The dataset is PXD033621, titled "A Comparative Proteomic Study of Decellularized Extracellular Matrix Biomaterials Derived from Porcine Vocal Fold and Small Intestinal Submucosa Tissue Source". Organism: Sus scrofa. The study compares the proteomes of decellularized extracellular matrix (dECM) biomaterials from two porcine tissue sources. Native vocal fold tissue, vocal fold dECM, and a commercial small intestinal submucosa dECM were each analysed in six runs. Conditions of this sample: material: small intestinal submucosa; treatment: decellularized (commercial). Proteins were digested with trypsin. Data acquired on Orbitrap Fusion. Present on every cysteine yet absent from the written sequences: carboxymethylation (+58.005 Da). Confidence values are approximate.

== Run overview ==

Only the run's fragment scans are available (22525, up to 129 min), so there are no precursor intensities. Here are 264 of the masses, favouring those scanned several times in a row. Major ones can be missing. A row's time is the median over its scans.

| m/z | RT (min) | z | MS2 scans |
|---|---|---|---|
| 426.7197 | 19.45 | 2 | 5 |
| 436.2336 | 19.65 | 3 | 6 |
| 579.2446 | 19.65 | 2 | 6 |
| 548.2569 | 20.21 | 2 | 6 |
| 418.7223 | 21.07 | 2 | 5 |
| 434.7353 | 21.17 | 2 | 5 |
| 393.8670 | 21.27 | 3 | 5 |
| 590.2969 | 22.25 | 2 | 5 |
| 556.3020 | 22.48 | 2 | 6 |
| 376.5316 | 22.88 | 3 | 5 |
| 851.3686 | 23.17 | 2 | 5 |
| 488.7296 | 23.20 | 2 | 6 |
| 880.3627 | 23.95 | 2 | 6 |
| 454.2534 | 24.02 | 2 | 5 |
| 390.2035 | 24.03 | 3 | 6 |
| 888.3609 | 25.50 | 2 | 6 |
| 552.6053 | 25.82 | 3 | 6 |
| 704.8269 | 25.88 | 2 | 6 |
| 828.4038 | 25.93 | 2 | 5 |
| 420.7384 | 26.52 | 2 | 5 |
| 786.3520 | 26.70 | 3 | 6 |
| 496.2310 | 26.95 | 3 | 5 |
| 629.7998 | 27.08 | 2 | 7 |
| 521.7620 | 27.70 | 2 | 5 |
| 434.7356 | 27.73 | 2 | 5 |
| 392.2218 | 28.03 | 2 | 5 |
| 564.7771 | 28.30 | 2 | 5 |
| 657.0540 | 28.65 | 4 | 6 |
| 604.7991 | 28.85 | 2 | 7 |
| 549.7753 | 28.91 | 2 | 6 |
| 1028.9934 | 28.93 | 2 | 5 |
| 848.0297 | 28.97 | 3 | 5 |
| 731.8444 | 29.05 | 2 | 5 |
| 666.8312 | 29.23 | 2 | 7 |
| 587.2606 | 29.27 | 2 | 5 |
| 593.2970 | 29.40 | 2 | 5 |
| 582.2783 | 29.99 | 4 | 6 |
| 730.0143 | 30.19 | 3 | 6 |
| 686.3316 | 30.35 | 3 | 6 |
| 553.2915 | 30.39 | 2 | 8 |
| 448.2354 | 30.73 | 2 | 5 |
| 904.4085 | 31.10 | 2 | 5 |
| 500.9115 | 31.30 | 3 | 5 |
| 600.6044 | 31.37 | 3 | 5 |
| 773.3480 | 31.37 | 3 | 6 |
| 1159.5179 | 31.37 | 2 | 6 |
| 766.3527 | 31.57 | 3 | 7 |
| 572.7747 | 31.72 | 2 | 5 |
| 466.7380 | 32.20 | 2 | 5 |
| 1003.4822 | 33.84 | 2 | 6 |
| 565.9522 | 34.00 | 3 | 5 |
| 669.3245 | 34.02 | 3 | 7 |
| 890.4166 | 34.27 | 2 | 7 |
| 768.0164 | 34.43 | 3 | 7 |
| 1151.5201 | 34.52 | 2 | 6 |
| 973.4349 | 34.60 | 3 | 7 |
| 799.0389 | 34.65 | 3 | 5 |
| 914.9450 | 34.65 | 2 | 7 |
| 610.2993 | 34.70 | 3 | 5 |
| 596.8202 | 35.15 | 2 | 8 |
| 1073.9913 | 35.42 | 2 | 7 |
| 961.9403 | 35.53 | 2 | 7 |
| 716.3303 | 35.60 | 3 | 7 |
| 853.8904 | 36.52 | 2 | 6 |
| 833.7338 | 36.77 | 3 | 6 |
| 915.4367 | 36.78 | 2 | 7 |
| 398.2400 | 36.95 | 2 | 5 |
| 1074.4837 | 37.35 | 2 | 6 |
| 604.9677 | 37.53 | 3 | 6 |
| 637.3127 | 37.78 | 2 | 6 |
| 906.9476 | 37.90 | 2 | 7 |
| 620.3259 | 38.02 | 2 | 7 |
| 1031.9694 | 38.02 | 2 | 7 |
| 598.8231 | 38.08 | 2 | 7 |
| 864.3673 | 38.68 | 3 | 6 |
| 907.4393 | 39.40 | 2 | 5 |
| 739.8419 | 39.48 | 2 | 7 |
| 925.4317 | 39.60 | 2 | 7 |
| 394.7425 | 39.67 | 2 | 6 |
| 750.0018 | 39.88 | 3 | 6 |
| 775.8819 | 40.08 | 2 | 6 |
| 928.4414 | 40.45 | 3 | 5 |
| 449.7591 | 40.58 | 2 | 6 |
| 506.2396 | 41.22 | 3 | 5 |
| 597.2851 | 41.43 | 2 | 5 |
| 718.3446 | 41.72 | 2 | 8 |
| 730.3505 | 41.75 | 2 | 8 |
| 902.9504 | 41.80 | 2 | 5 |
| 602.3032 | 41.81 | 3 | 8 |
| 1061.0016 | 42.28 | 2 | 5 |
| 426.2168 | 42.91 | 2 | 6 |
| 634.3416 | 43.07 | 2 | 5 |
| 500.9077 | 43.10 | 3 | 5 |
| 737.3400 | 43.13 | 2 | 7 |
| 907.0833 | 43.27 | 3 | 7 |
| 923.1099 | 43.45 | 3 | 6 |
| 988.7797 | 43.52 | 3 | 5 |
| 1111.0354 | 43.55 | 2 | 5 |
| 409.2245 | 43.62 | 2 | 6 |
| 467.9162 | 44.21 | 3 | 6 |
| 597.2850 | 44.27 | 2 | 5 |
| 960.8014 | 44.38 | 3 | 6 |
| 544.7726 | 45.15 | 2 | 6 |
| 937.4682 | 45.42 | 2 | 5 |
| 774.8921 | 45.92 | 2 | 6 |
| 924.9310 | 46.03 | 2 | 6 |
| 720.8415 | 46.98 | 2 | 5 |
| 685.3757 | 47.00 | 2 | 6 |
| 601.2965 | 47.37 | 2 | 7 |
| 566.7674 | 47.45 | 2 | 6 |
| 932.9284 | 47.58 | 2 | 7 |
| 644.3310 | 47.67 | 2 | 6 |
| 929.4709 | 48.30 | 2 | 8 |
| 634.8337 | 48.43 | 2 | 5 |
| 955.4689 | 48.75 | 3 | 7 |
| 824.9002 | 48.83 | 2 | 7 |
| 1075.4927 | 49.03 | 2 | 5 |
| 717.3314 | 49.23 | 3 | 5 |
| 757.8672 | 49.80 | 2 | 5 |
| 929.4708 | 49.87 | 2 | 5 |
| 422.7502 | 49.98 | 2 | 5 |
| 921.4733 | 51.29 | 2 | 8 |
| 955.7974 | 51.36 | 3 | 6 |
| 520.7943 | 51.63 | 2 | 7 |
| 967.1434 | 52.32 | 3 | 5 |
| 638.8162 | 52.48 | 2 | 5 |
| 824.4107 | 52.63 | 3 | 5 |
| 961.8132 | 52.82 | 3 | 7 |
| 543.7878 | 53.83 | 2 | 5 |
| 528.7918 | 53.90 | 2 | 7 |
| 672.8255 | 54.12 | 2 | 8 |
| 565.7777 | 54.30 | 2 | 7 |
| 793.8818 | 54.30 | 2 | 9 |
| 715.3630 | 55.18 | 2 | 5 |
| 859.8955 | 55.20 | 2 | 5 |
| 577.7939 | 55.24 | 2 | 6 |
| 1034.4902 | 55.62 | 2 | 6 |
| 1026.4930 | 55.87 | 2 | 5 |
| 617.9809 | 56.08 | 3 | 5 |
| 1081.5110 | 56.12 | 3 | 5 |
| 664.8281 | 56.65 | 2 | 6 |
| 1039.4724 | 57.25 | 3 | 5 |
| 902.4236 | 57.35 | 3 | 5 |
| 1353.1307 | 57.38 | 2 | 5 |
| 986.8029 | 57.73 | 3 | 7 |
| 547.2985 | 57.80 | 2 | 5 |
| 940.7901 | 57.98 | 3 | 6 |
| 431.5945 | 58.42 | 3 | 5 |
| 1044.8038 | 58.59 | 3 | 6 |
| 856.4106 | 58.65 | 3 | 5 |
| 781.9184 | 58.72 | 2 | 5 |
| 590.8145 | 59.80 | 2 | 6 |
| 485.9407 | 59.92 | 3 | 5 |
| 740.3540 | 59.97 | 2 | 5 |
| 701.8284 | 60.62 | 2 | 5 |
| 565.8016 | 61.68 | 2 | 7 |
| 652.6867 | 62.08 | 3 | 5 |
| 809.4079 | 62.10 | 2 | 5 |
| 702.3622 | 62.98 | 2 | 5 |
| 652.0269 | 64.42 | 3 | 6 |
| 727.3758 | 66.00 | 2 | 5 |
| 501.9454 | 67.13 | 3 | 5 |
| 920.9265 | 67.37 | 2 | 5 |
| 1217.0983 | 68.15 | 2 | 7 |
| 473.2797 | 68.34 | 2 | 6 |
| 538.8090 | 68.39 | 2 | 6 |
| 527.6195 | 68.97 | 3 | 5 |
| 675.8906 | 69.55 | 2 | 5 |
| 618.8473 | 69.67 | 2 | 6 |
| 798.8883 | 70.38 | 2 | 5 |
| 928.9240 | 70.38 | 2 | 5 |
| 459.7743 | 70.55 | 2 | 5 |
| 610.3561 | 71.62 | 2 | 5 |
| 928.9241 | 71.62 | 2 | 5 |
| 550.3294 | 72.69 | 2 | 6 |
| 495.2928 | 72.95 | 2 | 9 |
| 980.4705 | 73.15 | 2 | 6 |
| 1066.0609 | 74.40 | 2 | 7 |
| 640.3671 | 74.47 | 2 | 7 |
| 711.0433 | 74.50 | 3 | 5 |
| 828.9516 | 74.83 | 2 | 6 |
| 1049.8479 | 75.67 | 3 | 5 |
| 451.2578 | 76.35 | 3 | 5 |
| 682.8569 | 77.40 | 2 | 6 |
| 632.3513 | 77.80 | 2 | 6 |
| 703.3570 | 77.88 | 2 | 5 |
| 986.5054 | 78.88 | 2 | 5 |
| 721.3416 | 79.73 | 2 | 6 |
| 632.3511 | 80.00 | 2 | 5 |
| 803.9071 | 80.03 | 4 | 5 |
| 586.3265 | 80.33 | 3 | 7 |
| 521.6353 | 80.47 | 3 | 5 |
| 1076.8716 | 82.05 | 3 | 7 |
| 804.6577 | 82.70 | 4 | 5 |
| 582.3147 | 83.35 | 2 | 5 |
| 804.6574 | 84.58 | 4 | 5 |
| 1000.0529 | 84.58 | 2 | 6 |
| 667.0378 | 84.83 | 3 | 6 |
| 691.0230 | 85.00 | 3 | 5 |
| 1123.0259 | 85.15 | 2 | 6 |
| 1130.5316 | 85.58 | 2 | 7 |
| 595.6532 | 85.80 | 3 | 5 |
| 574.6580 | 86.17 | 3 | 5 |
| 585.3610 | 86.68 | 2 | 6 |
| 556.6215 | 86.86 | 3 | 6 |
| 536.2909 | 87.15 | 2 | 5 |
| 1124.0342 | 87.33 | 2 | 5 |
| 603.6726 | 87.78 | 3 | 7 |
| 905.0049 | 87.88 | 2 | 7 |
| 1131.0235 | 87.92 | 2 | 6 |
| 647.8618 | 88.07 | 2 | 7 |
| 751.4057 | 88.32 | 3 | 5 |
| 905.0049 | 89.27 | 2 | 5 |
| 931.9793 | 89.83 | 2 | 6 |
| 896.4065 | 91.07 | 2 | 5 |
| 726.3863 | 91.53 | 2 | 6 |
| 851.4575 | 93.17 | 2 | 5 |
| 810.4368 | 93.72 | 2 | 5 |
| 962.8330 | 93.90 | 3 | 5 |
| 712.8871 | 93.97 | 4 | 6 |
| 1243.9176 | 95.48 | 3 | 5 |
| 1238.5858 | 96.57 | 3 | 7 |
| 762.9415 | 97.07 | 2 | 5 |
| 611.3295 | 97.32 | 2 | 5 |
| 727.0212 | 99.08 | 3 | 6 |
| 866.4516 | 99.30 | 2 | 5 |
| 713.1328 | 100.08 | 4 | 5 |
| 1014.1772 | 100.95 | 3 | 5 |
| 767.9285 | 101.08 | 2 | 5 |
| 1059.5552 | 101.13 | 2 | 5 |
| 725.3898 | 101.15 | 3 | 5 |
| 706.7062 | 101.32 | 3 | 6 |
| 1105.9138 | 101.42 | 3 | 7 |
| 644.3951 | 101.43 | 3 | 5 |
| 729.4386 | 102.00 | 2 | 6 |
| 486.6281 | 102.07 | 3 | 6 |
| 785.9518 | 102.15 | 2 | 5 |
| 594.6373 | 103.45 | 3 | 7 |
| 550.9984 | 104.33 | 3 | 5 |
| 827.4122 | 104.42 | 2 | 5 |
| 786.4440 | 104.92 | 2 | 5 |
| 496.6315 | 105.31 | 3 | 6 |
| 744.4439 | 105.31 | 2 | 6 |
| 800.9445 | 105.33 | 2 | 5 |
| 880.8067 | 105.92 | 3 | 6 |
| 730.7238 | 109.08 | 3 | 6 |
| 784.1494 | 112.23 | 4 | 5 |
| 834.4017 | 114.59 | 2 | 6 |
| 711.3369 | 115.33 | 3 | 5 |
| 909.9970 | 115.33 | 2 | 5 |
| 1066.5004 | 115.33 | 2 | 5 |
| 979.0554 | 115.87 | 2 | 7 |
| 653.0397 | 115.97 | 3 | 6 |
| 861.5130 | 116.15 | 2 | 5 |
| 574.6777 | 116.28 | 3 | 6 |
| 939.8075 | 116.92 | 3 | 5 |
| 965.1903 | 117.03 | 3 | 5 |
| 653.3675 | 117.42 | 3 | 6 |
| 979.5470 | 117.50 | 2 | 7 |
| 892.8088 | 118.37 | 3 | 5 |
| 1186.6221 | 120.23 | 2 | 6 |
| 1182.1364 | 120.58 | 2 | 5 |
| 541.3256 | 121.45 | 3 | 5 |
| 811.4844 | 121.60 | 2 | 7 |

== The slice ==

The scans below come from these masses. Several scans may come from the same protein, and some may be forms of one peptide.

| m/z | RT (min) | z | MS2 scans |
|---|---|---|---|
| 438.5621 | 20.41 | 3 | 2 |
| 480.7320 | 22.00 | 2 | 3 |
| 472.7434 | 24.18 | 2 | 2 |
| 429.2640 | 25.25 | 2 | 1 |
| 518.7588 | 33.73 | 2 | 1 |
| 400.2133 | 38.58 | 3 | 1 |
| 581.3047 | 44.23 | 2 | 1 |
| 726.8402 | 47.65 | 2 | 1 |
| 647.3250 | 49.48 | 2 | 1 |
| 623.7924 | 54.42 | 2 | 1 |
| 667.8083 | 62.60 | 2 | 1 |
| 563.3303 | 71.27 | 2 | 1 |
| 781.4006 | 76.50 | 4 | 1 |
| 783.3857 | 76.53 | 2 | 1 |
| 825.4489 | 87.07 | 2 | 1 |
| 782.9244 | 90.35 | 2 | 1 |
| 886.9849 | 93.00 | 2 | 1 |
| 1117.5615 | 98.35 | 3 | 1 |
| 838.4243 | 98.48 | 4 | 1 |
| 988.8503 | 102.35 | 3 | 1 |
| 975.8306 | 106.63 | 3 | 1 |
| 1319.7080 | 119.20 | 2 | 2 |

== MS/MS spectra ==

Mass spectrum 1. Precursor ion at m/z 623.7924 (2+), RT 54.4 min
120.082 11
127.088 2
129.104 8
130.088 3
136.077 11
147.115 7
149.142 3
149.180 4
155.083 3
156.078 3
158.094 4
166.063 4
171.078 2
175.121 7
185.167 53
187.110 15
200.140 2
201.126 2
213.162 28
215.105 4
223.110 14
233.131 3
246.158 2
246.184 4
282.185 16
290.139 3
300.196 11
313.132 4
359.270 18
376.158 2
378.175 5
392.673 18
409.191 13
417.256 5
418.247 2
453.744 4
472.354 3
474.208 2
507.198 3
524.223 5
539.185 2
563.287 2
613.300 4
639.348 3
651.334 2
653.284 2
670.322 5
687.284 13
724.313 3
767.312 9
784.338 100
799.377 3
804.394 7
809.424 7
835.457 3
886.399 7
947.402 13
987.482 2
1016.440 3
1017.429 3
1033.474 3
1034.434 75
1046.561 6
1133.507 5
Assigned peaks: y(1) +R 175.121, y(2) +A 246.158, y(3) +M[Dioxidation] 409.191, y(4) +D 524.223, y(5) +Y 687.284, y(6) +P 784.338, y(6)^2 392.673, y(7) +Y 947.402, y(7)^2 474.208, y(8) +S 1034.434, y(9) +V 1133.507, b(2) +LV 213.162, b(3) +S 300.196, y(1)-NH3 158.094, y(4)-NH3 507.198, y(6)-NH3 767.312, b(3)-H2O 282.185, a(2) 185.167, internal-VS 187.110, internal-PYD 376.158, internal-PYDM[Dioxidation] 539.185, immonium Y 136.077
Suggested sequence: LVSYPYDM[Dioxidation]AR
Probability: 0.90
Also possible: none close
Source protein: Adipocyte enhancer-binding protein 1 (AEBP1, A0A8D1M1E4)

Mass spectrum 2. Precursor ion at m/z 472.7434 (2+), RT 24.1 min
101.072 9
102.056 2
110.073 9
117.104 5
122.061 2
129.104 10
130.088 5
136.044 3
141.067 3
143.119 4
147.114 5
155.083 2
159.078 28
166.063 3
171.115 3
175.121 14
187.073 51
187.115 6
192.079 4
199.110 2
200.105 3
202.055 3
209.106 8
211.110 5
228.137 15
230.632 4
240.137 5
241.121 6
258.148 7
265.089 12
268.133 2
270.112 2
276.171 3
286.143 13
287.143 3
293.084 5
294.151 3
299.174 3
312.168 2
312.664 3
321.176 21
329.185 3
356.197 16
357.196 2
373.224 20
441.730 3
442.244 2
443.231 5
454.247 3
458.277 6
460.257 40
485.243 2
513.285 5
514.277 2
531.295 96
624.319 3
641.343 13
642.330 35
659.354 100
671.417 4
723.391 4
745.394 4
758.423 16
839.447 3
Assigned peaks: y(1) +R 175.121, y(2) +T 276.171, y(3) +P 373.224, y(4) +S 460.257, y(4)^2 230.632, y(5) +A 531.295, y(6) +Q 659.354, y(7) +V 758.423, b(2) +DA 187.073, b(3) +V 286.143, b(5) +QA 485.243, y(3)-NH3 356.197, y(4)-H2O 442.244, y(4)-NH3 443.231, y(5)-H2O 513.285, y(6)-H2O 641.343, y(6)-NH3 642.330, y(6)-H2O^2 321.176, b(3)-H2O 268.133, a(2) 159.078, a(3) 258.148, internal-AV-CO 143.119, internal-AV 171.115, internal-PT 199.110, internal-QA 200.105, internal-VQ 228.137, internal-AVQ 299.174, immonium Q 101.072
Suggested sequence: DAVQASPTR
Probability: 0.99
Also possible: none close
Source protein: IgM (A0A480QMR6)

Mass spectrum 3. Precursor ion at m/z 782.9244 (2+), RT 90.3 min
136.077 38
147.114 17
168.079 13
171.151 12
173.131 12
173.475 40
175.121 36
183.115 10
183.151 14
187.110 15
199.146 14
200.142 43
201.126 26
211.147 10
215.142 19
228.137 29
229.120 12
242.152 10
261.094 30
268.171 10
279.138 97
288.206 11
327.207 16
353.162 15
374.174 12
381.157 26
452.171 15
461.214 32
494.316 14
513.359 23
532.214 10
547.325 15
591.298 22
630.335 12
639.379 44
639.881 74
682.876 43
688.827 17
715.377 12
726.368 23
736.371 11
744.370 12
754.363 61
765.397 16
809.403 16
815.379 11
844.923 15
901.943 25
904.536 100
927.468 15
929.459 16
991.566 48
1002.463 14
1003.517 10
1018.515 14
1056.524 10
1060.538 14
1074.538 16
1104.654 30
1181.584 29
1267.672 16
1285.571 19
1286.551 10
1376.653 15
Assigned peaks: y(1) +R 175.121, y(5) 547.325, y(8) +PFI 904.536, y(9) +S 991.566, y(10) +L 1104.654, y(11) +M[Dioxidation] 1267.672, y(12)^2 +P 682.876, b(2) +IS 201.126, b(4) +PM[Dioxidation] 461.214, b(2)-H2O 183.115, a(2) 173.131
Suggested sequence: ISPM[Dioxidation]LSPFISSVVR
Probability: 0.90
Also possible: none close
Source protein: BRISC and BRCA1-A complex member 2 (BABAM2, A0A8D1W722)

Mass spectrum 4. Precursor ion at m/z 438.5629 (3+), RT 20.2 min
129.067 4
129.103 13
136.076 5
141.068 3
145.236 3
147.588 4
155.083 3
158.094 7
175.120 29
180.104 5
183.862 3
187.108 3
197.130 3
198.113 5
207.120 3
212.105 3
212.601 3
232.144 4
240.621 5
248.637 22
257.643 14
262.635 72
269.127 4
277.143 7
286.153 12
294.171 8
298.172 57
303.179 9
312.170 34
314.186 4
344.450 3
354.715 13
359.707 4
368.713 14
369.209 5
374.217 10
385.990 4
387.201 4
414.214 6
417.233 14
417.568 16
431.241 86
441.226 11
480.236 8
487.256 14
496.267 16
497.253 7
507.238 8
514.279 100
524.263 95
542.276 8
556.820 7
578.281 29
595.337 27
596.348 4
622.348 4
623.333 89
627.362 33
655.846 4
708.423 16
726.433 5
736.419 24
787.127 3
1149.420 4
Assigned peaks: y(1) +R 175.120, y(2) +Q 303.179, y(3) +A 374.217, y(4) +G 431.241, y(5) +M[Oxidation] 578.281, b(2) +HR 294.171, b(2)^2 147.588, b(3)^2 +T 198.113, b(4) +E 524.263, b(4)^2 262.635, b(5) +V 623.333, b(5)^2 312.170, b(6) +L 736.419, b(6)^2 368.713, y(1)-NH3 158.094, y(2)-NH3 286.153, y(4)-NH3 414.214, y(5)-CH4SO 514.279, y(6)-CH4SO 627.362, y(7)-CH4SO 726.433, y(7)-NH3^2 387.201, b(2)-NH3 277.143, b(4)-NH3 507.238, b(6)-H2O^2 359.707, b(9)-H2O^2 497.253, a(4) 496.267, a(5) 595.337, a(6) 708.423, prec-CH4SO^3 417.233, internal-GA 129.067, prec-CH4SO^3+i 417.568
Suggested sequence: HRTEVLM[Oxidation]GAQR
Probability: 0.99
Also possible: none close
Source protein: Laminin subunit beta-2 (LAMB2, A0A8D0Q8X1)

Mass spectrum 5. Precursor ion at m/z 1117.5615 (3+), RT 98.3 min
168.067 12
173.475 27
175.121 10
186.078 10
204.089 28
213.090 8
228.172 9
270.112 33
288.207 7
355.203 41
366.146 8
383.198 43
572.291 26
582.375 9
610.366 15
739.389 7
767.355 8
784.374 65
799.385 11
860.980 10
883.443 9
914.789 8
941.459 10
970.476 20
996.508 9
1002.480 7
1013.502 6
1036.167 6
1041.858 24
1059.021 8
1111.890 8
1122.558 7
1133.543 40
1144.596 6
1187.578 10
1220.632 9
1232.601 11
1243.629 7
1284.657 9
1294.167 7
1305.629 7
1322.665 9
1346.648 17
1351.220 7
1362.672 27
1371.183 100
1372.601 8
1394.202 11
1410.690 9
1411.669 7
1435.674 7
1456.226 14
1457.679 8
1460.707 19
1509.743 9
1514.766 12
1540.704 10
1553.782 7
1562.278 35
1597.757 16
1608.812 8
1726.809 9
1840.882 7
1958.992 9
Assigned peaks: y(1) +R 175.121, y(4) +SYF 572.291, y(6) +PD 784.374, y(7) +V 883.443, y(8) +S 970.476, y(9) +Y 1133.543, y(10) +V 1232.601, y(11) +N 1346.648, y(12) +N 1460.707, y(13) +H 1597.757, y(13)^2 799.385, y(14) +E 1726.809, y(18)^2 1122.558, y(20)^2 +LE 1243.629, y(22)^2 +SA 1322.665, y(23)^2 +P 1371.183, y(25)^2 +GL 1456.226, y(27)^2 +PD 1562.278, y(27)^3 1041.858, b(2) +KV 228.172, b(6) 610.366, y(23)-NH3^2 1362.672, internal-PD 213.090, internal-PDG 270.112, internal-GLPS 355.203, internal-PDGL 383.198
Suggested sequence: KVPDGLPSALEQLYLEHNNVYSVPDSYFR
Probability: 0.99
Also possible: none close
Source protein: Fibromodulin (FMOD, A0A8D1W6S0)

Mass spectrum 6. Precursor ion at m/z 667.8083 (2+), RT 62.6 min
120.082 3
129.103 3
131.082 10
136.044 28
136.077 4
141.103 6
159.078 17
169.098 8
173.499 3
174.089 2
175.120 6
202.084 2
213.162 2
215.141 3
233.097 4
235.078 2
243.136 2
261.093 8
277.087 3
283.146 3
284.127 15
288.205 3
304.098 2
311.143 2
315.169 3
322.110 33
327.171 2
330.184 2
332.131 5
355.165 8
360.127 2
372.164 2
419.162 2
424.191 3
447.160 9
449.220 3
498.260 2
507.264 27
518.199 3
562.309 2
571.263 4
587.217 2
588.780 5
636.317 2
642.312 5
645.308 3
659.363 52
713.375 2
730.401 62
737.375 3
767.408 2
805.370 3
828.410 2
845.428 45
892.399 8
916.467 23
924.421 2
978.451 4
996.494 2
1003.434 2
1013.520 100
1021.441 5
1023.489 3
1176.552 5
Assigned peaks: y(1) +R 175.120, y(2) +L 288.205, y(3) +C 449.220, y(4) +L 562.309, y(5) +P 659.363, y(6) +A 730.401, y(7) +D 845.428, y(8) +A 916.467, y(9) +P 1013.520, y(9)^2 507.264, y(10) +M[Dioxidation] 1176.552, y(10)^2 588.780, b(2) +SA 159.078, b(3) +M[Dioxidation] 322.110, b(4) +P 419.162, y(6)-NH3 713.375, y(7)-NH3 828.410, y(9)-NH3 996.494, y(9)-H2O^2 498.260, b(3)-H2O 304.098, b(6)-H2O 587.217, a(2) 131.082, internal-PA-CO 141.103, internal-PA 169.098, internal-M[Dioxidation]P-CO 233.097, internal-AM[Dioxidation] 235.078, internal-M[Dioxidation]P 261.093, internal-PAD 284.127, internal-AM[Dioxidation]P 332.131, internal-PADA 355.165, internal-PLC 372.164, internal-M[Dioxidation]PAD 447.160
Suggested sequence: SAM[Dioxidation]PADAPLCLR
Probability: 0.90
Also possible: none close
Source protein: Fibromodulin (FMOD, A0A8D1W6S0)

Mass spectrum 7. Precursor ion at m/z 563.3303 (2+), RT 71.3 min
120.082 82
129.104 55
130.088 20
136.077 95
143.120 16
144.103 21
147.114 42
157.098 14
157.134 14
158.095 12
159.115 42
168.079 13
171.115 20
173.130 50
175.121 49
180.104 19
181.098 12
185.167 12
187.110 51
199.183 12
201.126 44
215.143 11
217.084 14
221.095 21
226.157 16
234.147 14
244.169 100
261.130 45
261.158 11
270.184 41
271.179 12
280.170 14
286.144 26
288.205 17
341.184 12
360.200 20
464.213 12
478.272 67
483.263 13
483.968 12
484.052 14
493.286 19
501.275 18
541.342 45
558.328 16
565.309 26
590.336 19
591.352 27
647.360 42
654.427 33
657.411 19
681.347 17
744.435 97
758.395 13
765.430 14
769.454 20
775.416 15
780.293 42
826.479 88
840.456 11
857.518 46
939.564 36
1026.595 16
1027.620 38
Assigned peaks: y(1) +K 147.114, y(2) +P 244.169, y(5) +PTV 541.342, y(6) +L 654.427, y(7) +D 769.454, y(8) +G 826.479, y(9) +L 939.564, y(10) +S 1026.595, b(2) +VS 187.110, y(1)-H2O 129.104, y(1)-NH3 130.088, y(2)-H2O 226.157, b(8)-H2O 765.430, a(2) 159.115, internal-LGD 286.144
Suggested sequence: VSLGDLPTVPK
Probability: 0.99
Also possible: none close
Source protein: Zinc phosphodiesterase ELAC protein 2 (A0A8D1IJ51)

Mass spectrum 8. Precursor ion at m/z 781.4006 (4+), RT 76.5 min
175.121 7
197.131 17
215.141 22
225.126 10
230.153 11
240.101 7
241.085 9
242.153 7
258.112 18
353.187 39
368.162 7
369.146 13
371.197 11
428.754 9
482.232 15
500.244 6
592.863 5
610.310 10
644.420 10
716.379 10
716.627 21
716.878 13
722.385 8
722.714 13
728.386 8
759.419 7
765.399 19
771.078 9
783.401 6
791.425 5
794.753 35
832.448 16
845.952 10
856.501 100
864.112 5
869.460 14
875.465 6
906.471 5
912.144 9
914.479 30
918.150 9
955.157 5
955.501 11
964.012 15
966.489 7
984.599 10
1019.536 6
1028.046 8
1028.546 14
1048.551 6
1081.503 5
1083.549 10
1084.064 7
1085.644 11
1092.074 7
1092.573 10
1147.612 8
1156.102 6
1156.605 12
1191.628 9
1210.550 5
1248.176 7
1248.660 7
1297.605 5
Assigned peaks: y(1) +R 175.121, y(6) 644.420, y(8) +PD 856.501, y(8)^2 428.754, y(9) +K 984.599, y(10) +T 1085.644, y(11)^2 +V 592.863, y(15)^2 845.952, y(16)^2 +H 914.479, y(17)^2 +V 964.012, y(18)^2 +Q 1028.046, y(19)^2 +Q 1092.074, y(19)^3 728.386, y(20)^2 +Q 1156.102, y(20)^3 771.078, y(21)^2 +A 1191.628, y(21)^3 794.753, y(22)^2 +L 1248.176, y(22)^3 832.448, y(24)^3 +EQ 918.150, b(3) +ELQ 371.197, b(4) +E 500.244, b(12)^2 716.878, y(17)-NH3^2 955.501, y(18)-NH3^2 1019.536, b(2)-H2O 225.126, b(3)-H2O 353.187, b(4)-H2O 482.232, a(2) 215.141, internal-TK 230.153, internal-QE-H2O 240.101, internal-LQ 242.153, internal-QE 258.112, y(18)^2+i 1028.546, y(19)^2+i 1092.573, y(20)^2+i 1156.605
Suggested sequence: ELQEQLAQQQVHVEM[Dioxidation]DVTKPDLTAALR
Probability: 0.85
Also possible: none close
Source protein: Glial fibrillary acidic protein (A0A8D0NNR1)

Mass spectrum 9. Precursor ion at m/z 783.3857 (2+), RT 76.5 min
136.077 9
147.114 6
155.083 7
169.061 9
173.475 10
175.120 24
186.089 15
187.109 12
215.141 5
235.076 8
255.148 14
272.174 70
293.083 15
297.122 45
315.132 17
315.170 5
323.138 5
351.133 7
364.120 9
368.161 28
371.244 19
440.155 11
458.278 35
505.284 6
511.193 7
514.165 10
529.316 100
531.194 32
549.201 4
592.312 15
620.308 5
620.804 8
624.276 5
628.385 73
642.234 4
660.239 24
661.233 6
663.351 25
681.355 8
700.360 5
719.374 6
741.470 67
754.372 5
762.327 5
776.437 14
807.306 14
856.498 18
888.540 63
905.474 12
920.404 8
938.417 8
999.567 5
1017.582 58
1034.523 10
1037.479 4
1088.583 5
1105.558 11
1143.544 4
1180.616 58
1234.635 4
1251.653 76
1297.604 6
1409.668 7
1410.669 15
Assigned peaks: y(1) +R 175.120, y(2) +P 272.174, y(3) +V 371.244, y(4) +S 458.278, y(5) +A 529.316, y(6) +V 628.385, y(7) +L 741.470, y(8) +F 888.540, y(9) +E 1017.582, y(10) +M[Dioxidation] 1180.616, y(11) +A 1251.653, b(3) +EGQ 315.132, b(5) +AM[Dioxidation] 549.201, b(9) 1037.479, y(2)-NH3 255.148, y(9)-H2O 999.567, y(11)-NH3 1234.635, y(12)-H2O^2 681.355, b(2)-H2O 169.061, b(3)-H2O 297.122, b(4)-H2O 368.161, b(5)-H2O 531.194, b(6)-H2O 660.239, b(7)-H2O 807.306, internal-GQ 186.089, internal-SV 187.109, internal-AM[Dioxidation] 235.076, internal-M[Dioxidation]E 293.083, internal-AM[Dioxidation]E 364.120, internal-M[Dioxidation]EF 440.155, internal-AM[Dioxidation]EF 511.193
Suggested sequence: EGQAM[Dioxidation]EFLVASVPR
Probability: 0.90
Also possible: none close
Source protein: Laminin subunit beta-2 (LAMB2, A0A8D0Q8X1)

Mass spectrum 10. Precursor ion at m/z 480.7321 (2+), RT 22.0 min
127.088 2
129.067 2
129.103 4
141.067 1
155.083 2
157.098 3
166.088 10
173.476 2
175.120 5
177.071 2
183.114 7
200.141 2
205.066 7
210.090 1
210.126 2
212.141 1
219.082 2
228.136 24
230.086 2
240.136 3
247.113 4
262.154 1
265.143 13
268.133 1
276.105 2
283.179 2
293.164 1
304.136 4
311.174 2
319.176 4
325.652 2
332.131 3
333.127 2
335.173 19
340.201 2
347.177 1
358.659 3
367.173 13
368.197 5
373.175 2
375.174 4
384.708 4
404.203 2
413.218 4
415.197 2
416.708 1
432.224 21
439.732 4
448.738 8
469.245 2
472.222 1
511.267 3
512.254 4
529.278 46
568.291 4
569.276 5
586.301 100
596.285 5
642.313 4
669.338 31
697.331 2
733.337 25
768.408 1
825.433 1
Assigned peaks: y(1) +R 175.120, y(5) 586.301, b(2) +M[Oxidation]G 205.066, b(4) +GI 375.174, b(5) +P 472.222, y(5)-H2O 568.291, y(5)-NH3 569.276, b(2)-CH4SO 141.067, b(4)-CH4SO 311.174, a(2) 177.071, a(4) 347.177, prec-CH4SO^2 448.738, internal-GGI 228.136
Suggested sequence: M[Oxidation]GGIPEGQR
Probability: 0.30
Also possible: none close
Source protein: matriptase (ST14, A0A8D1N0R1), if the peptide is right

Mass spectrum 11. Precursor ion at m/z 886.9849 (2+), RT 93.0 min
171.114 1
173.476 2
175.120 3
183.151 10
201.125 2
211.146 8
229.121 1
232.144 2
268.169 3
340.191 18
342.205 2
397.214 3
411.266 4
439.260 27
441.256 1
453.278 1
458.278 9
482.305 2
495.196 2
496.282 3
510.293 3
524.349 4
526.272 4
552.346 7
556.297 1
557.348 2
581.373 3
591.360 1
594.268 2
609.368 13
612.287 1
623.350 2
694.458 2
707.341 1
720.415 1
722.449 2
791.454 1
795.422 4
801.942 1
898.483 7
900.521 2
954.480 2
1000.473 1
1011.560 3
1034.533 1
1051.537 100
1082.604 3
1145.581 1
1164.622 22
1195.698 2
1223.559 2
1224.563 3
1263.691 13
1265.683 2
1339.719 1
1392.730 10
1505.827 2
Assigned peaks: y(1) +R 175.120, y(4) +PVS 458.278, y(5) +V 557.348, y(6) +Y 720.415, y(7) +A 791.454, y(8) +M[Dioxidation] 954.480, y(9) +P 1051.537, y(9)^2 526.272, y(10) +I 1164.622, y(11) +V 1263.691, y(12) +E 1392.730, y(13) +I 1505.827, y(14)^2 +P 801.942, b(2) +GI 171.114, b(3) +P 268.169, b(5) +IE 510.293, b(6) +V 609.368, b(7) +I 722.449, y(4)-NH3 441.256, y(11)-H2O^2 623.350, b(6)-H2O 591.360, a(5) 482.305, a(6) 581.373, a(7) 694.458, internal-IP-CO 183.151, internal-EV-CO 201.125, internal-IP 211.146, internal-EV 229.121, internal-PIE 340.191, internal-IEV 342.205, internal-PIEV 439.260, internal-IPIE 453.278, internal-PM[Dioxidation]AY 495.196, internal-PIEVI 552.346, internal-PM[Dioxidation]AYV 594.268
Suggested sequence: GIPIEVIPM[Dioxidation]AYVPVSR
Probability: 0.90
Also possible: none close
Source protein: Ribose-5-phosphate isomerase (RPIA, A2TLM1)

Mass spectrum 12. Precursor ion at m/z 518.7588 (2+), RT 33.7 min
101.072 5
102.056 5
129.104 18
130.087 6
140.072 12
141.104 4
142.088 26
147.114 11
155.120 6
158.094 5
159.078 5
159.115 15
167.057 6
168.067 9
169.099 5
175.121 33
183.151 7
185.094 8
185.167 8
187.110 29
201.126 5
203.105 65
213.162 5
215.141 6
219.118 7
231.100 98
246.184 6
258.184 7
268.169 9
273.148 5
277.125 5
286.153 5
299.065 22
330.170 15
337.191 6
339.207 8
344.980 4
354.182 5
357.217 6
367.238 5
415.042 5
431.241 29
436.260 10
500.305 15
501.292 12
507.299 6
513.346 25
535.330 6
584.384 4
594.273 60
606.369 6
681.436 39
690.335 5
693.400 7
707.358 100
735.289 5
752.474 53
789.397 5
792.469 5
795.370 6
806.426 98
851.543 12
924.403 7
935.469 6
Assigned peaks: y(1) +R 175.121, y(4) +GAQ 431.241, y(5) +M[Dioxidation] 594.273, y(6) +L 707.358, y(6)^2 354.182, y(7) +V 806.426, y(8) +E 935.469, b(2) +TE 231.100, b(3) +V 330.170, y(1)-NH3 158.094, y(2)-NH3 286.153, y(6)-NH3 690.335, y(7)-NH3 789.397, a(2) 203.105, internal-VL-CO 185.167, internal-VL 213.162, internal-LM[Dioxidation] 277.125, immonium Q 101.072, immonium E 102.056
Suggested sequence: TEVLM[Dioxidation]GAQR
Probability: 0.90
Also possible: none close
Source protein: Laminin subunit beta-2 (LAMB2, A0A8D0Q8X1)

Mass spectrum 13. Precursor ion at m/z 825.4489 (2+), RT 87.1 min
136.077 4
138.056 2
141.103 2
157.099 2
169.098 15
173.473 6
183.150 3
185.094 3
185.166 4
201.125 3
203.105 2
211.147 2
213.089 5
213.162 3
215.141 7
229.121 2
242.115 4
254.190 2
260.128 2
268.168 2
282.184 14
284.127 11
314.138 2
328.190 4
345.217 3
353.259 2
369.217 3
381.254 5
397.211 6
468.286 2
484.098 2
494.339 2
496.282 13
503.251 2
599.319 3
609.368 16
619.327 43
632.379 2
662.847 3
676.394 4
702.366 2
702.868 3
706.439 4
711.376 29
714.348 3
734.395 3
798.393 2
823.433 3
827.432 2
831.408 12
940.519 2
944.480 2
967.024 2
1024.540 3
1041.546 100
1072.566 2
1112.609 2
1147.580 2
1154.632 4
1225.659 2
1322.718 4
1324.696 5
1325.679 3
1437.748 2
Assigned peaks: y(5) 619.327, y(7) +PD 831.408, y(9) +PI 1041.546, y(10) +I 1154.632, y(11) +A 1225.659, y(12) +P 1322.718, y(13) +D 1437.748, b(2) +VL 213.162, b(3) +D 328.190, b(5) +PA 496.282, b(6) +I 609.368, a(2) 185.166, a(5) 468.286, internal-PA-CO 141.103, internal-SP-CO 157.099, internal-PA 169.098, internal-IP-CO 183.150, internal-SP 185.094, internal-LD-CO 201.125, internal-IP 211.147, internal-DP 213.089, internal-LD 229.121, internal-PAI 282.184, internal-DPA 284.127, internal-LDPA 397.211, immonium Y 136.077
Suggested sequence: VLDPAIPIPDPYSPR
Probability: 0.99
Also possible: none close
Source protein: Laminin subunit beta-2 (LAMB2, A0A8D0Q8X1)

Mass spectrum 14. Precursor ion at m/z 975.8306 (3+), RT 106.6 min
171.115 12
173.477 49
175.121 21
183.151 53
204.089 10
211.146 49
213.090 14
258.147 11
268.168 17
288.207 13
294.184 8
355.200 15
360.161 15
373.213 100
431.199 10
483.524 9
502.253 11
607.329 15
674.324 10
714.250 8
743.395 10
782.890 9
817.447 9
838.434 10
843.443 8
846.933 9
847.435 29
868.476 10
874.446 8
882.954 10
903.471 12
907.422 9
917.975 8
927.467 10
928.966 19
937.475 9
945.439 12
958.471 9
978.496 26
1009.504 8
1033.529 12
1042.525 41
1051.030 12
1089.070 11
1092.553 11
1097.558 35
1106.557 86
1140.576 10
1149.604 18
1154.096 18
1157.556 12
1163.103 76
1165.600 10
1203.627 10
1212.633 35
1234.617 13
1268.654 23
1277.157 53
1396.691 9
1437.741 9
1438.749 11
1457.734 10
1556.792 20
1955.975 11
Assigned peaks: y(4) 373.213, y(5) +E 502.253, y(22)^2 1203.627, b(9) 907.422, b(11) +LH 1157.556, b(14) +SNV 1457.734, b(15) +V 1556.792, b(16)^2 +H 847.435, b(17)^2 +Y 928.966, b(18) +V 1955.975, b(18)^2 978.496, b(19)^2 +Q 1042.525, b(20)^2 +Q 1106.557, b(21)^2 +I 1163.103, b(22)^2 +V 1212.633, b(23)^2 +E 1277.157, y(3)-H2O 258.147, y(4)-H2O 355.200, b(2)-H2O 213.090, b(3)-H2O 360.161, b(4)-H2O 431.199, b(7)-H2O 674.324, b(16)-H2O^2 838.434, b(19)-H2O^2 1033.529, b(20)-H2O^2 1097.558, b(21)-H2O^2 1154.096, b(23)-NH3^2 1268.654, internal-LG 171.115, internal-PL-CO 183.151, internal-PL 211.146, internal-PLG 268.168
Suggested sequence: ETFAATASQLHSNVVHYVQQIVEPLGS
Probability: 0.90
Also possible: none close
Source protein: Aminopeptidase B (RNPEP, A0A4X1SEH6)

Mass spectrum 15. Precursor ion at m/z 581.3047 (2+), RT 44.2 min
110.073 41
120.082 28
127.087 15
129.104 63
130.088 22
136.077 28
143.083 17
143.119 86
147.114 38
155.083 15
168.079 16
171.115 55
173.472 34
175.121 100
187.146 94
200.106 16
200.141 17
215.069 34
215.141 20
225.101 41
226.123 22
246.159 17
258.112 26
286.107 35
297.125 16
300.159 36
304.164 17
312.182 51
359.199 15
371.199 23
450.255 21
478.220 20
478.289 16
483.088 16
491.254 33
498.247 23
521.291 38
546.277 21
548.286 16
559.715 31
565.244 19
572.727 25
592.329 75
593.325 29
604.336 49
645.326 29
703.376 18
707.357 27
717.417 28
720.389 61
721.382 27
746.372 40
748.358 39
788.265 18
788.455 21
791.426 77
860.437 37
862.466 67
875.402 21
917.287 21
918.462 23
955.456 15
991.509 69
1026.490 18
Assigned peaks: y(1) +R 175.121, y(3) +FQ 450.255, y(4) +A 521.291, y(5) +A 592.329, y(6) +Q 720.389, y(7) +A 791.426, y(8) +A 862.466, y(9) +E 991.509, b(2) +AV 171.115, b(3) +E 300.159, b(4) +A 371.199, a(2) 143.119, immonium F 120.082
Suggested sequence: AVEAAQAAFQR
Probability: 0.99
Also possible: none close
Source protein: Aldehyde dehydrogenase 1A1 (ALDH1A3, A0A4X1UHT5)

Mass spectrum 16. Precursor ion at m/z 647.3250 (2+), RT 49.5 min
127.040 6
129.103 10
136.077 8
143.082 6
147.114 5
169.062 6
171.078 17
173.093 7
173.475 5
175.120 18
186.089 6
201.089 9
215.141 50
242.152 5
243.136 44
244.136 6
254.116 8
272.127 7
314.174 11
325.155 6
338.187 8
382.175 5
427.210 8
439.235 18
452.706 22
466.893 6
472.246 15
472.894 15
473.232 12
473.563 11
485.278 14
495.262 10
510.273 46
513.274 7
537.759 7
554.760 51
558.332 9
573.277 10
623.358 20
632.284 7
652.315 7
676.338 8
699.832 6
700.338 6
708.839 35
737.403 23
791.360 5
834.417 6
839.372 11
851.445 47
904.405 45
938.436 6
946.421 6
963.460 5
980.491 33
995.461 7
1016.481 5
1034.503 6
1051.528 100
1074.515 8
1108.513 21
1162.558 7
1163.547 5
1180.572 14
Assigned peaks: y(1) +R 175.120, y(2) +Y 338.187, y(3) +T 439.235, y(4) +A 510.273, y(5) +L 623.358, y(6) +N 737.403, y(7) +N 851.445, y(8) +E 980.491, y(9) +A 1051.528, y(10) +E 1180.572, b(2) +LE 243.136, b(3) +A 314.174, y(7)-NH3 834.417, y(8)-NH3 963.460, y(9)-NH3 1034.503, y(10)-H2O 1162.558, y(10)-NH3 1163.547, a(2) 215.141, internal-AT 173.093, internal-EA 201.089, immonium Y 136.077
Suggested sequence: LEAENNLATYR
Probability: 0.99
Also possible: none close
Source protein: Glial fibrillary acidic protein (A0A8D0NNR1)

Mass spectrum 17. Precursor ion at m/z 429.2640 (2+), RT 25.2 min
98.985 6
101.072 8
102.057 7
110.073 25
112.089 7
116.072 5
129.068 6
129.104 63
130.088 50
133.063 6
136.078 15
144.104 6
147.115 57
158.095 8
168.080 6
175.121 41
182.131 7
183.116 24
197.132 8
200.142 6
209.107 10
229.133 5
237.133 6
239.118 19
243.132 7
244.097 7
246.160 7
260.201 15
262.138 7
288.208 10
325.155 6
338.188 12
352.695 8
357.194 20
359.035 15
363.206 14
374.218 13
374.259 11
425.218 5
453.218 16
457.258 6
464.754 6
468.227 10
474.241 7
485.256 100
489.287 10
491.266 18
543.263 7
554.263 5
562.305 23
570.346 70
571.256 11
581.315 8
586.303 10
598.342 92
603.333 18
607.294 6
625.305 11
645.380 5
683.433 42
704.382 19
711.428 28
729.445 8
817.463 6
Assigned peaks: y(1) +K 147.115, y(2) +L 260.201, b(3) +RAE 357.194, b(4) +Q 485.256, b(4)^2 243.132, b(5) +L 598.342, b(6) +L 711.428, y(1)-H2O 129.104, y(1)-NH3 130.088, b(4)-NH3 468.227, b(5)-NH3 581.315, a(4) 457.258, a(5) 570.346, a(6) 683.433, immonium Q 101.072, immonium E 102.057, immonium R-NH3 112.089
Suggested sequence: RAEQLLK
Probability: 0.80
Also possible: none close
Source protein: Laminin subunit beta-2 (LAMB2, A0A8D0Q8X1), if the peptide is right
Likely also present: THVSEAVAQSTR (3+, m/z 429.22): y(1) 175.121, b(2) 239.118, b(3) 338.188, y(3) 363.206, y(4) 491.266, b(5) 554.263, y(5) 562.305, b(6) 625.305

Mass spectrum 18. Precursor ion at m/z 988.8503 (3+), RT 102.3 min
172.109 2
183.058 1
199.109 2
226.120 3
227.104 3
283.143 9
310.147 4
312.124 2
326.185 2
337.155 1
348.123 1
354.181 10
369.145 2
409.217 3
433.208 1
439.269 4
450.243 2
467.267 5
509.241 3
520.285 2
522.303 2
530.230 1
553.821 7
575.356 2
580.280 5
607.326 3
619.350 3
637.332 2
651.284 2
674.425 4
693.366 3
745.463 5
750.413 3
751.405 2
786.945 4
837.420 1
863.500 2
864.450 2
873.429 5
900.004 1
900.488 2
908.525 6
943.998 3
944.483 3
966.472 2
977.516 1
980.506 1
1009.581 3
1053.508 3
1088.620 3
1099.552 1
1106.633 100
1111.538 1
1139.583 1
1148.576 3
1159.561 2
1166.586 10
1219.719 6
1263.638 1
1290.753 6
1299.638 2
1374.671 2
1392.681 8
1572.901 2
Assigned peaks: y(5) 575.356, y(6) +V 674.425, y(7) +A 745.463, y(8) +Y 908.525, y(9) +T 1009.581, y(10) +P 1106.633, y(10)^2 553.821, y(11) +I 1219.719, y(12) +A 1290.753, y(15) +PGQ 1572.901, y(15)^2 786.945, y(17)^2 +PE 900.004, b(4) 520.285, b(5) +V 619.350, b(6) +W[Dioxidation] 837.420, b(7) +E 966.472, b(8) +S 1053.508, b(9) +L 1166.586, b(10) +P 1263.638, b(11) +E 1392.681, b(15)^2 873.429, y(10)-H2O 1088.620, b(2)-H2O 226.120, b(2)-NH3 227.104, b(9)-H2O 1148.576, b(11)-H2O 1374.671, internal-PT 199.109, internal-PGQ 283.143, internal-W[Dioxidation]E 348.123, internal-PGQA 354.181, internal-PGQAI 467.267, internal-PEPGQ 509.241, internal-PEPGQA 580.280
Suggested sequence: DKYLVW[Dioxidation]ESLPEPGQAIPTYAVTSVLR
Probability: 0.90
Also possible: none close
Source protein: IgM (A0A480QMR6)

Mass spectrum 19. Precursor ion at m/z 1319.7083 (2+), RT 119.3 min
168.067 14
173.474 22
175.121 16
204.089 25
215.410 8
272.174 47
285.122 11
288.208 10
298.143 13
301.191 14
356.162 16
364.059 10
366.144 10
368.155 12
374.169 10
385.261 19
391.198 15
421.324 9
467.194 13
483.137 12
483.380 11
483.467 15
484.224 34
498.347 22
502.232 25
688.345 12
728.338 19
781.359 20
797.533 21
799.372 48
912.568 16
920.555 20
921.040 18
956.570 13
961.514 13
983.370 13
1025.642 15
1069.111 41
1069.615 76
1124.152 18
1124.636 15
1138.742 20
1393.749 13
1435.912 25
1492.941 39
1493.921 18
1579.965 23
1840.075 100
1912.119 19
Assigned peaks: y(1) +R 175.121, y(2) +P 272.174, y(3) +L 385.261, y(4) +L 498.347, y(7) +SLV 797.533, y(8) +D 912.568, y(9) +I 1025.642, y(10) +L 1138.742, y(13) +PSL 1435.912, y(14) +G 1492.941, y(15) +S 1579.965, y(17) +PY 1840.075, y(17)^2 920.555, y(20)^2 +PEA 1069.111, b(5) 374.169, b(6) +Q 502.232, b(8) +PE 728.338, b(9) +A 799.372, y(21)-H2O^2 1124.152, y(21)-NH3^2 1124.636, b(4)-H2O 285.122, b(5)-H2O 356.162, b(6)-H2O 484.224, b(9)-H2O 781.359, internal-PEA 298.143, y(20)^2+i 1069.615
Suggested sequence: TGGSAQPEAPYSGPSLLIDSLVLLPR
Probability: 0.90
Also possible: none close
Source protein: Laminin subunit beta-2 (LAMB2, A0A8D0Q8X1)

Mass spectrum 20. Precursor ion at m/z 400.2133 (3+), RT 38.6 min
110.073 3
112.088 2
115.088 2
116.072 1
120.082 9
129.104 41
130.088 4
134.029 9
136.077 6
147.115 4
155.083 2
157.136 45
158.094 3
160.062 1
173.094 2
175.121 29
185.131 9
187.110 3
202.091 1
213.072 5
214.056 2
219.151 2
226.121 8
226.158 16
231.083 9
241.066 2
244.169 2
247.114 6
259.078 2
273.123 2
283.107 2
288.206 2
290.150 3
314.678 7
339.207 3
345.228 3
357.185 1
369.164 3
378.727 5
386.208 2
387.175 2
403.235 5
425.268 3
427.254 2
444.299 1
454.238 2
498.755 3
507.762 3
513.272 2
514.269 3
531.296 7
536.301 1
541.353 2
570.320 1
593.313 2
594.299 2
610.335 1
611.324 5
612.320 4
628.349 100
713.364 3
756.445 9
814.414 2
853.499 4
Assigned peaks: y(1) +R 175.121, y(2) +D 290.150, y(3) +I 403.235, y(4) +Q 531.296, y(5) +P 628.349, y(5)^2 314.678, y(6) +K 756.445, y(6)^2 378.727, y(7) +P 853.499, y(7)^2 427.254, y(8)^2 +C 507.762, b(2) +AL 185.131, y(1)-NH3 158.094, y(2)-NH3 273.123, y(3)-NH3 386.208, y(4)-NH3 514.269, y(5)-H2O 610.335, y(5)-NH3 611.324, y(8)-H2O^2 498.755, a(2) 157.136, internal-PQ 226.121, internal-PK 226.158, internal-CP-CO 231.083, internal-CP 259.078, internal-PQI 339.207, internal-CPK 387.175, internal-PQID 454.238, immonium R-NH3 112.088
Suggested sequence: ALCPKPQIDR
Probability: 0.99
Also possible: none close
Source protein: Sushi domain-containing protein (A0A8D1RM10)

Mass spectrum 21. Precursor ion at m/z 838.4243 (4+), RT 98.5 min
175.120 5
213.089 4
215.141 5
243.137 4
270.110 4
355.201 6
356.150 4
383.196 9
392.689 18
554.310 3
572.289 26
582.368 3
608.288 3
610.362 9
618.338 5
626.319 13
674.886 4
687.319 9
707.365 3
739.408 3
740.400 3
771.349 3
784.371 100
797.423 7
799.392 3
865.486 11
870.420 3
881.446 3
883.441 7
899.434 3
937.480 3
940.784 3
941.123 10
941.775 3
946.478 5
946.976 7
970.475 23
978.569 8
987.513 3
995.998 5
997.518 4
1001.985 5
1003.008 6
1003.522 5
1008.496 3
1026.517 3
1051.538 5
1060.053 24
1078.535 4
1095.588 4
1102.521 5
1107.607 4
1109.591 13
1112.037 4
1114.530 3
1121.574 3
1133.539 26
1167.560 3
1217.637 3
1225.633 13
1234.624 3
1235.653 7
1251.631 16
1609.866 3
Same neutral mass as scan 5, in a different charge state and at about the same time. The peaks in common include scan 5's b(6), y(1), y(4), y(6), y(7), y(8), y(9) and y(13)^2.
Assigned peaks: y(1) +R 175.120, y(4) +SYF 572.289, y(5) +D 687.319, y(6) +P 784.371, y(6)^2 392.689, y(7) +V 883.441, y(8) +S 970.475, y(9) +Y 1133.539, y(13)^2 799.392, y(16)^2 +YLE 1001.985, b(6) 610.362, b(9) +PSA 865.486, b(10) +L 978.569, b(11) +E 1107.607, b(11)^2 554.310, b(12)^2 +Q 618.338, b(13)^2 +L 674.886, b(19)^2 1060.053, b(20)^2 +V 1109.591, b(22)^2 +YS 1234.624, y(10)-NH3^2 608.288, b(19)-NH3^2 1051.538, b(22)-H2O^2 1225.633, a(6) 582.368, internal-PD 213.089, internal-LE-CO 215.141, internal-LE 243.137, internal-PDG 270.110, internal-GLPS 355.201, internal-PDGL 383.196, internal-PSALEQ 626.319
Suggested sequence: KVPDGLPSALEQLYLEHNNVYSVPDSYFR
Probability: 0.99
Also possible: none close
Source protein: Fibromodulin (FMOD, A0A8D1W6S0)

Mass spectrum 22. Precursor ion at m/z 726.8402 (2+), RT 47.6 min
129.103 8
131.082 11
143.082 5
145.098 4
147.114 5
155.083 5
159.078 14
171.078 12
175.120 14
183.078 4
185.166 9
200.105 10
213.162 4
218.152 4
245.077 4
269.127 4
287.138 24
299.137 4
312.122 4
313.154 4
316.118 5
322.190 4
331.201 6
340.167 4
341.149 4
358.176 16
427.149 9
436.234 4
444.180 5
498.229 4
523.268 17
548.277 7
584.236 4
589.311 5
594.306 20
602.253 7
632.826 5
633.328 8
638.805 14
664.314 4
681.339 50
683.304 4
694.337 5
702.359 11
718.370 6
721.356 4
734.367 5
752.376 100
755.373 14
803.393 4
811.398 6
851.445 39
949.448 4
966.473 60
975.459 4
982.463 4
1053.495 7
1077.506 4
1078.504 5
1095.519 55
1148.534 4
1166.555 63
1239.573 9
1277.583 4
Assigned peaks: y(1) +R 175.120, y(2) +F 322.190, y(3) +N 436.234, y(4) +S 523.268, y(5) +A 594.306, y(6) +S 681.339, y(7) +A 752.376, y(8) +V 851.445, y(9) +D 966.473, y(10) +E 1095.519, y(11) +A 1166.555, b(2) +SA 159.078, b(3) +Q 287.138, b(4) +A 358.176, b(6) +ED 602.253, y(6)-NH3 664.314, y(7)-H2O 734.367, y(9)-NH3 949.448, y(10)-H2O 1077.506, y(11)-H2O 1148.534, y(12)-NH3 1277.583, y(12)-H2O^2 638.805, b(3)-H2O 269.127, b(4)-H2O 340.167, b(4)-NH3 341.149, b(6)-H2O 584.236, b(7)-H2O 683.304, a(2) 131.082, internal-AQ 200.105, internal-ED 245.077, internal-AED 316.118, internal-QAED 444.180, y(10)-H2O+i 1078.504
Suggested sequence: SAQAEDVASASNFR
Probability: 0.99
Also possible: none close
Source protein: Aminopeptidase B (RNPEP, A0A4X1SEH6)

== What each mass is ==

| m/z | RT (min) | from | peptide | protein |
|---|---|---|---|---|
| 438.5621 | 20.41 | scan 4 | HRTEVLM[Oxidation]GAQR | LAMB2 |
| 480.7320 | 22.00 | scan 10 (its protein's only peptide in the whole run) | M[Oxidation]GGIPEGQR (only a guess) | ST14, if the peptide is right (rests on one peptide) |
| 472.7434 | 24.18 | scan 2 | DAVQASPTR | IgM (A0A480QMR6) |
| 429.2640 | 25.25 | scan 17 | RAEQLLK (uncertain) | LAMB2, if the peptide is right |
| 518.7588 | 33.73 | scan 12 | TEVLM[Dioxidation]GAQR | LAMB2 |
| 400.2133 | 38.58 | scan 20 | ALCPKPQIDR | Sushi domain-containing protein (A0A8D1RM10) |
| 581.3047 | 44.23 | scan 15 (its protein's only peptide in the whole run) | AVEAAQAAFQR | ALDH1A3 (rests on one peptide) |
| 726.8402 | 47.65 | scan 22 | SAQAEDVASASNFR | RNPEP |
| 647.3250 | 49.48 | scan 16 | LEAENNLATYR | Glial fibrillary acidic protein (A0A8D0NNR1) |
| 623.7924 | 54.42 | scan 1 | LVSYPYDM[Dioxidation]AR | AEBP1 |
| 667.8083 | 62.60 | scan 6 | SAM[Dioxidation]PADAPLCLR | FMOD |
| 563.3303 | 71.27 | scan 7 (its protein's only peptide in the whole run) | VSLGDLPTVPK | Zinc phosphodiesterase ELAC protein 2 (A0A8D1IJ51) (rests on one peptide) |
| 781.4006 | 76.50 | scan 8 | ELQEQLAQQQVHVEM[Dioxidation]DVTKPDLTAALR | Glial fibrillary acidic protein (A0A8D0NNR1) |
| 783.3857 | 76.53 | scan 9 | EGQAM[Dioxidation]EFLVASVPR | LAMB2 |
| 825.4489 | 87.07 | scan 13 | VLDPAIPIPDPYSPR | LAMB2 |
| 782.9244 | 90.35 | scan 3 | ISPM[Dioxidation]LSPFISSVVR | BABAM2 |
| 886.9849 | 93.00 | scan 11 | GIPIEVIPM[Dioxidation]AYVPVSR | RPIA |
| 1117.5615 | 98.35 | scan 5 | KVPDGLPSALEQLYLEHNNVYSVPDSYFR | FMOD |
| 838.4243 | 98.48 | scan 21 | KVPDGLPSALEQLYLEHNNVYSVPDSYFR | FMOD |
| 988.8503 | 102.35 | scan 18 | DKYLVW[Dioxidation]ESLPEPGQAIPTYAVTSVLR | IgM (A0A480QMR6) |
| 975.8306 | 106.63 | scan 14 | ETFAATASQLHSNVVHYVQQIVEPLGS | RNPEP |
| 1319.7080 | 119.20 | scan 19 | TGGSAQPEAPYSGPSLLIDSLVLLPR | LAMB2 |

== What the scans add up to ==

- Scans 2 and 18: 2 peptides of IgM (A0A480QMR6). These scans cover residues 196-204 and 302-327 of its 381 residues.
- Scans 4, 9, 12, 13 and 19: 5 peptides of Laminin subunit beta-2 (LAMB2, A0A8D0Q8X1). These scans cover residues 304-318, 687-700, 781-806 and 1454-1464 of its 1886 residues. Scan 17 may belong here too.
- Scans 5, 6 and 21: 2 peptides of Fibromodulin (FMOD, A0A8D1W6S0). These scans cover residues 237-265 and 358-369 of its 376 residues.
- Scans 8 and 16: 2 peptides of Glial fibrillary acidic protein (A0A8D0NNR1). These scans cover residues 159-169 and 206-232 of its 480 residues.
- Scans 14 and 22: 2 peptides of Aminopeptidase B (RNPEP, A0A4X1SEH6). These scans cover residues 15-28 and 622-648 of its 648 residues.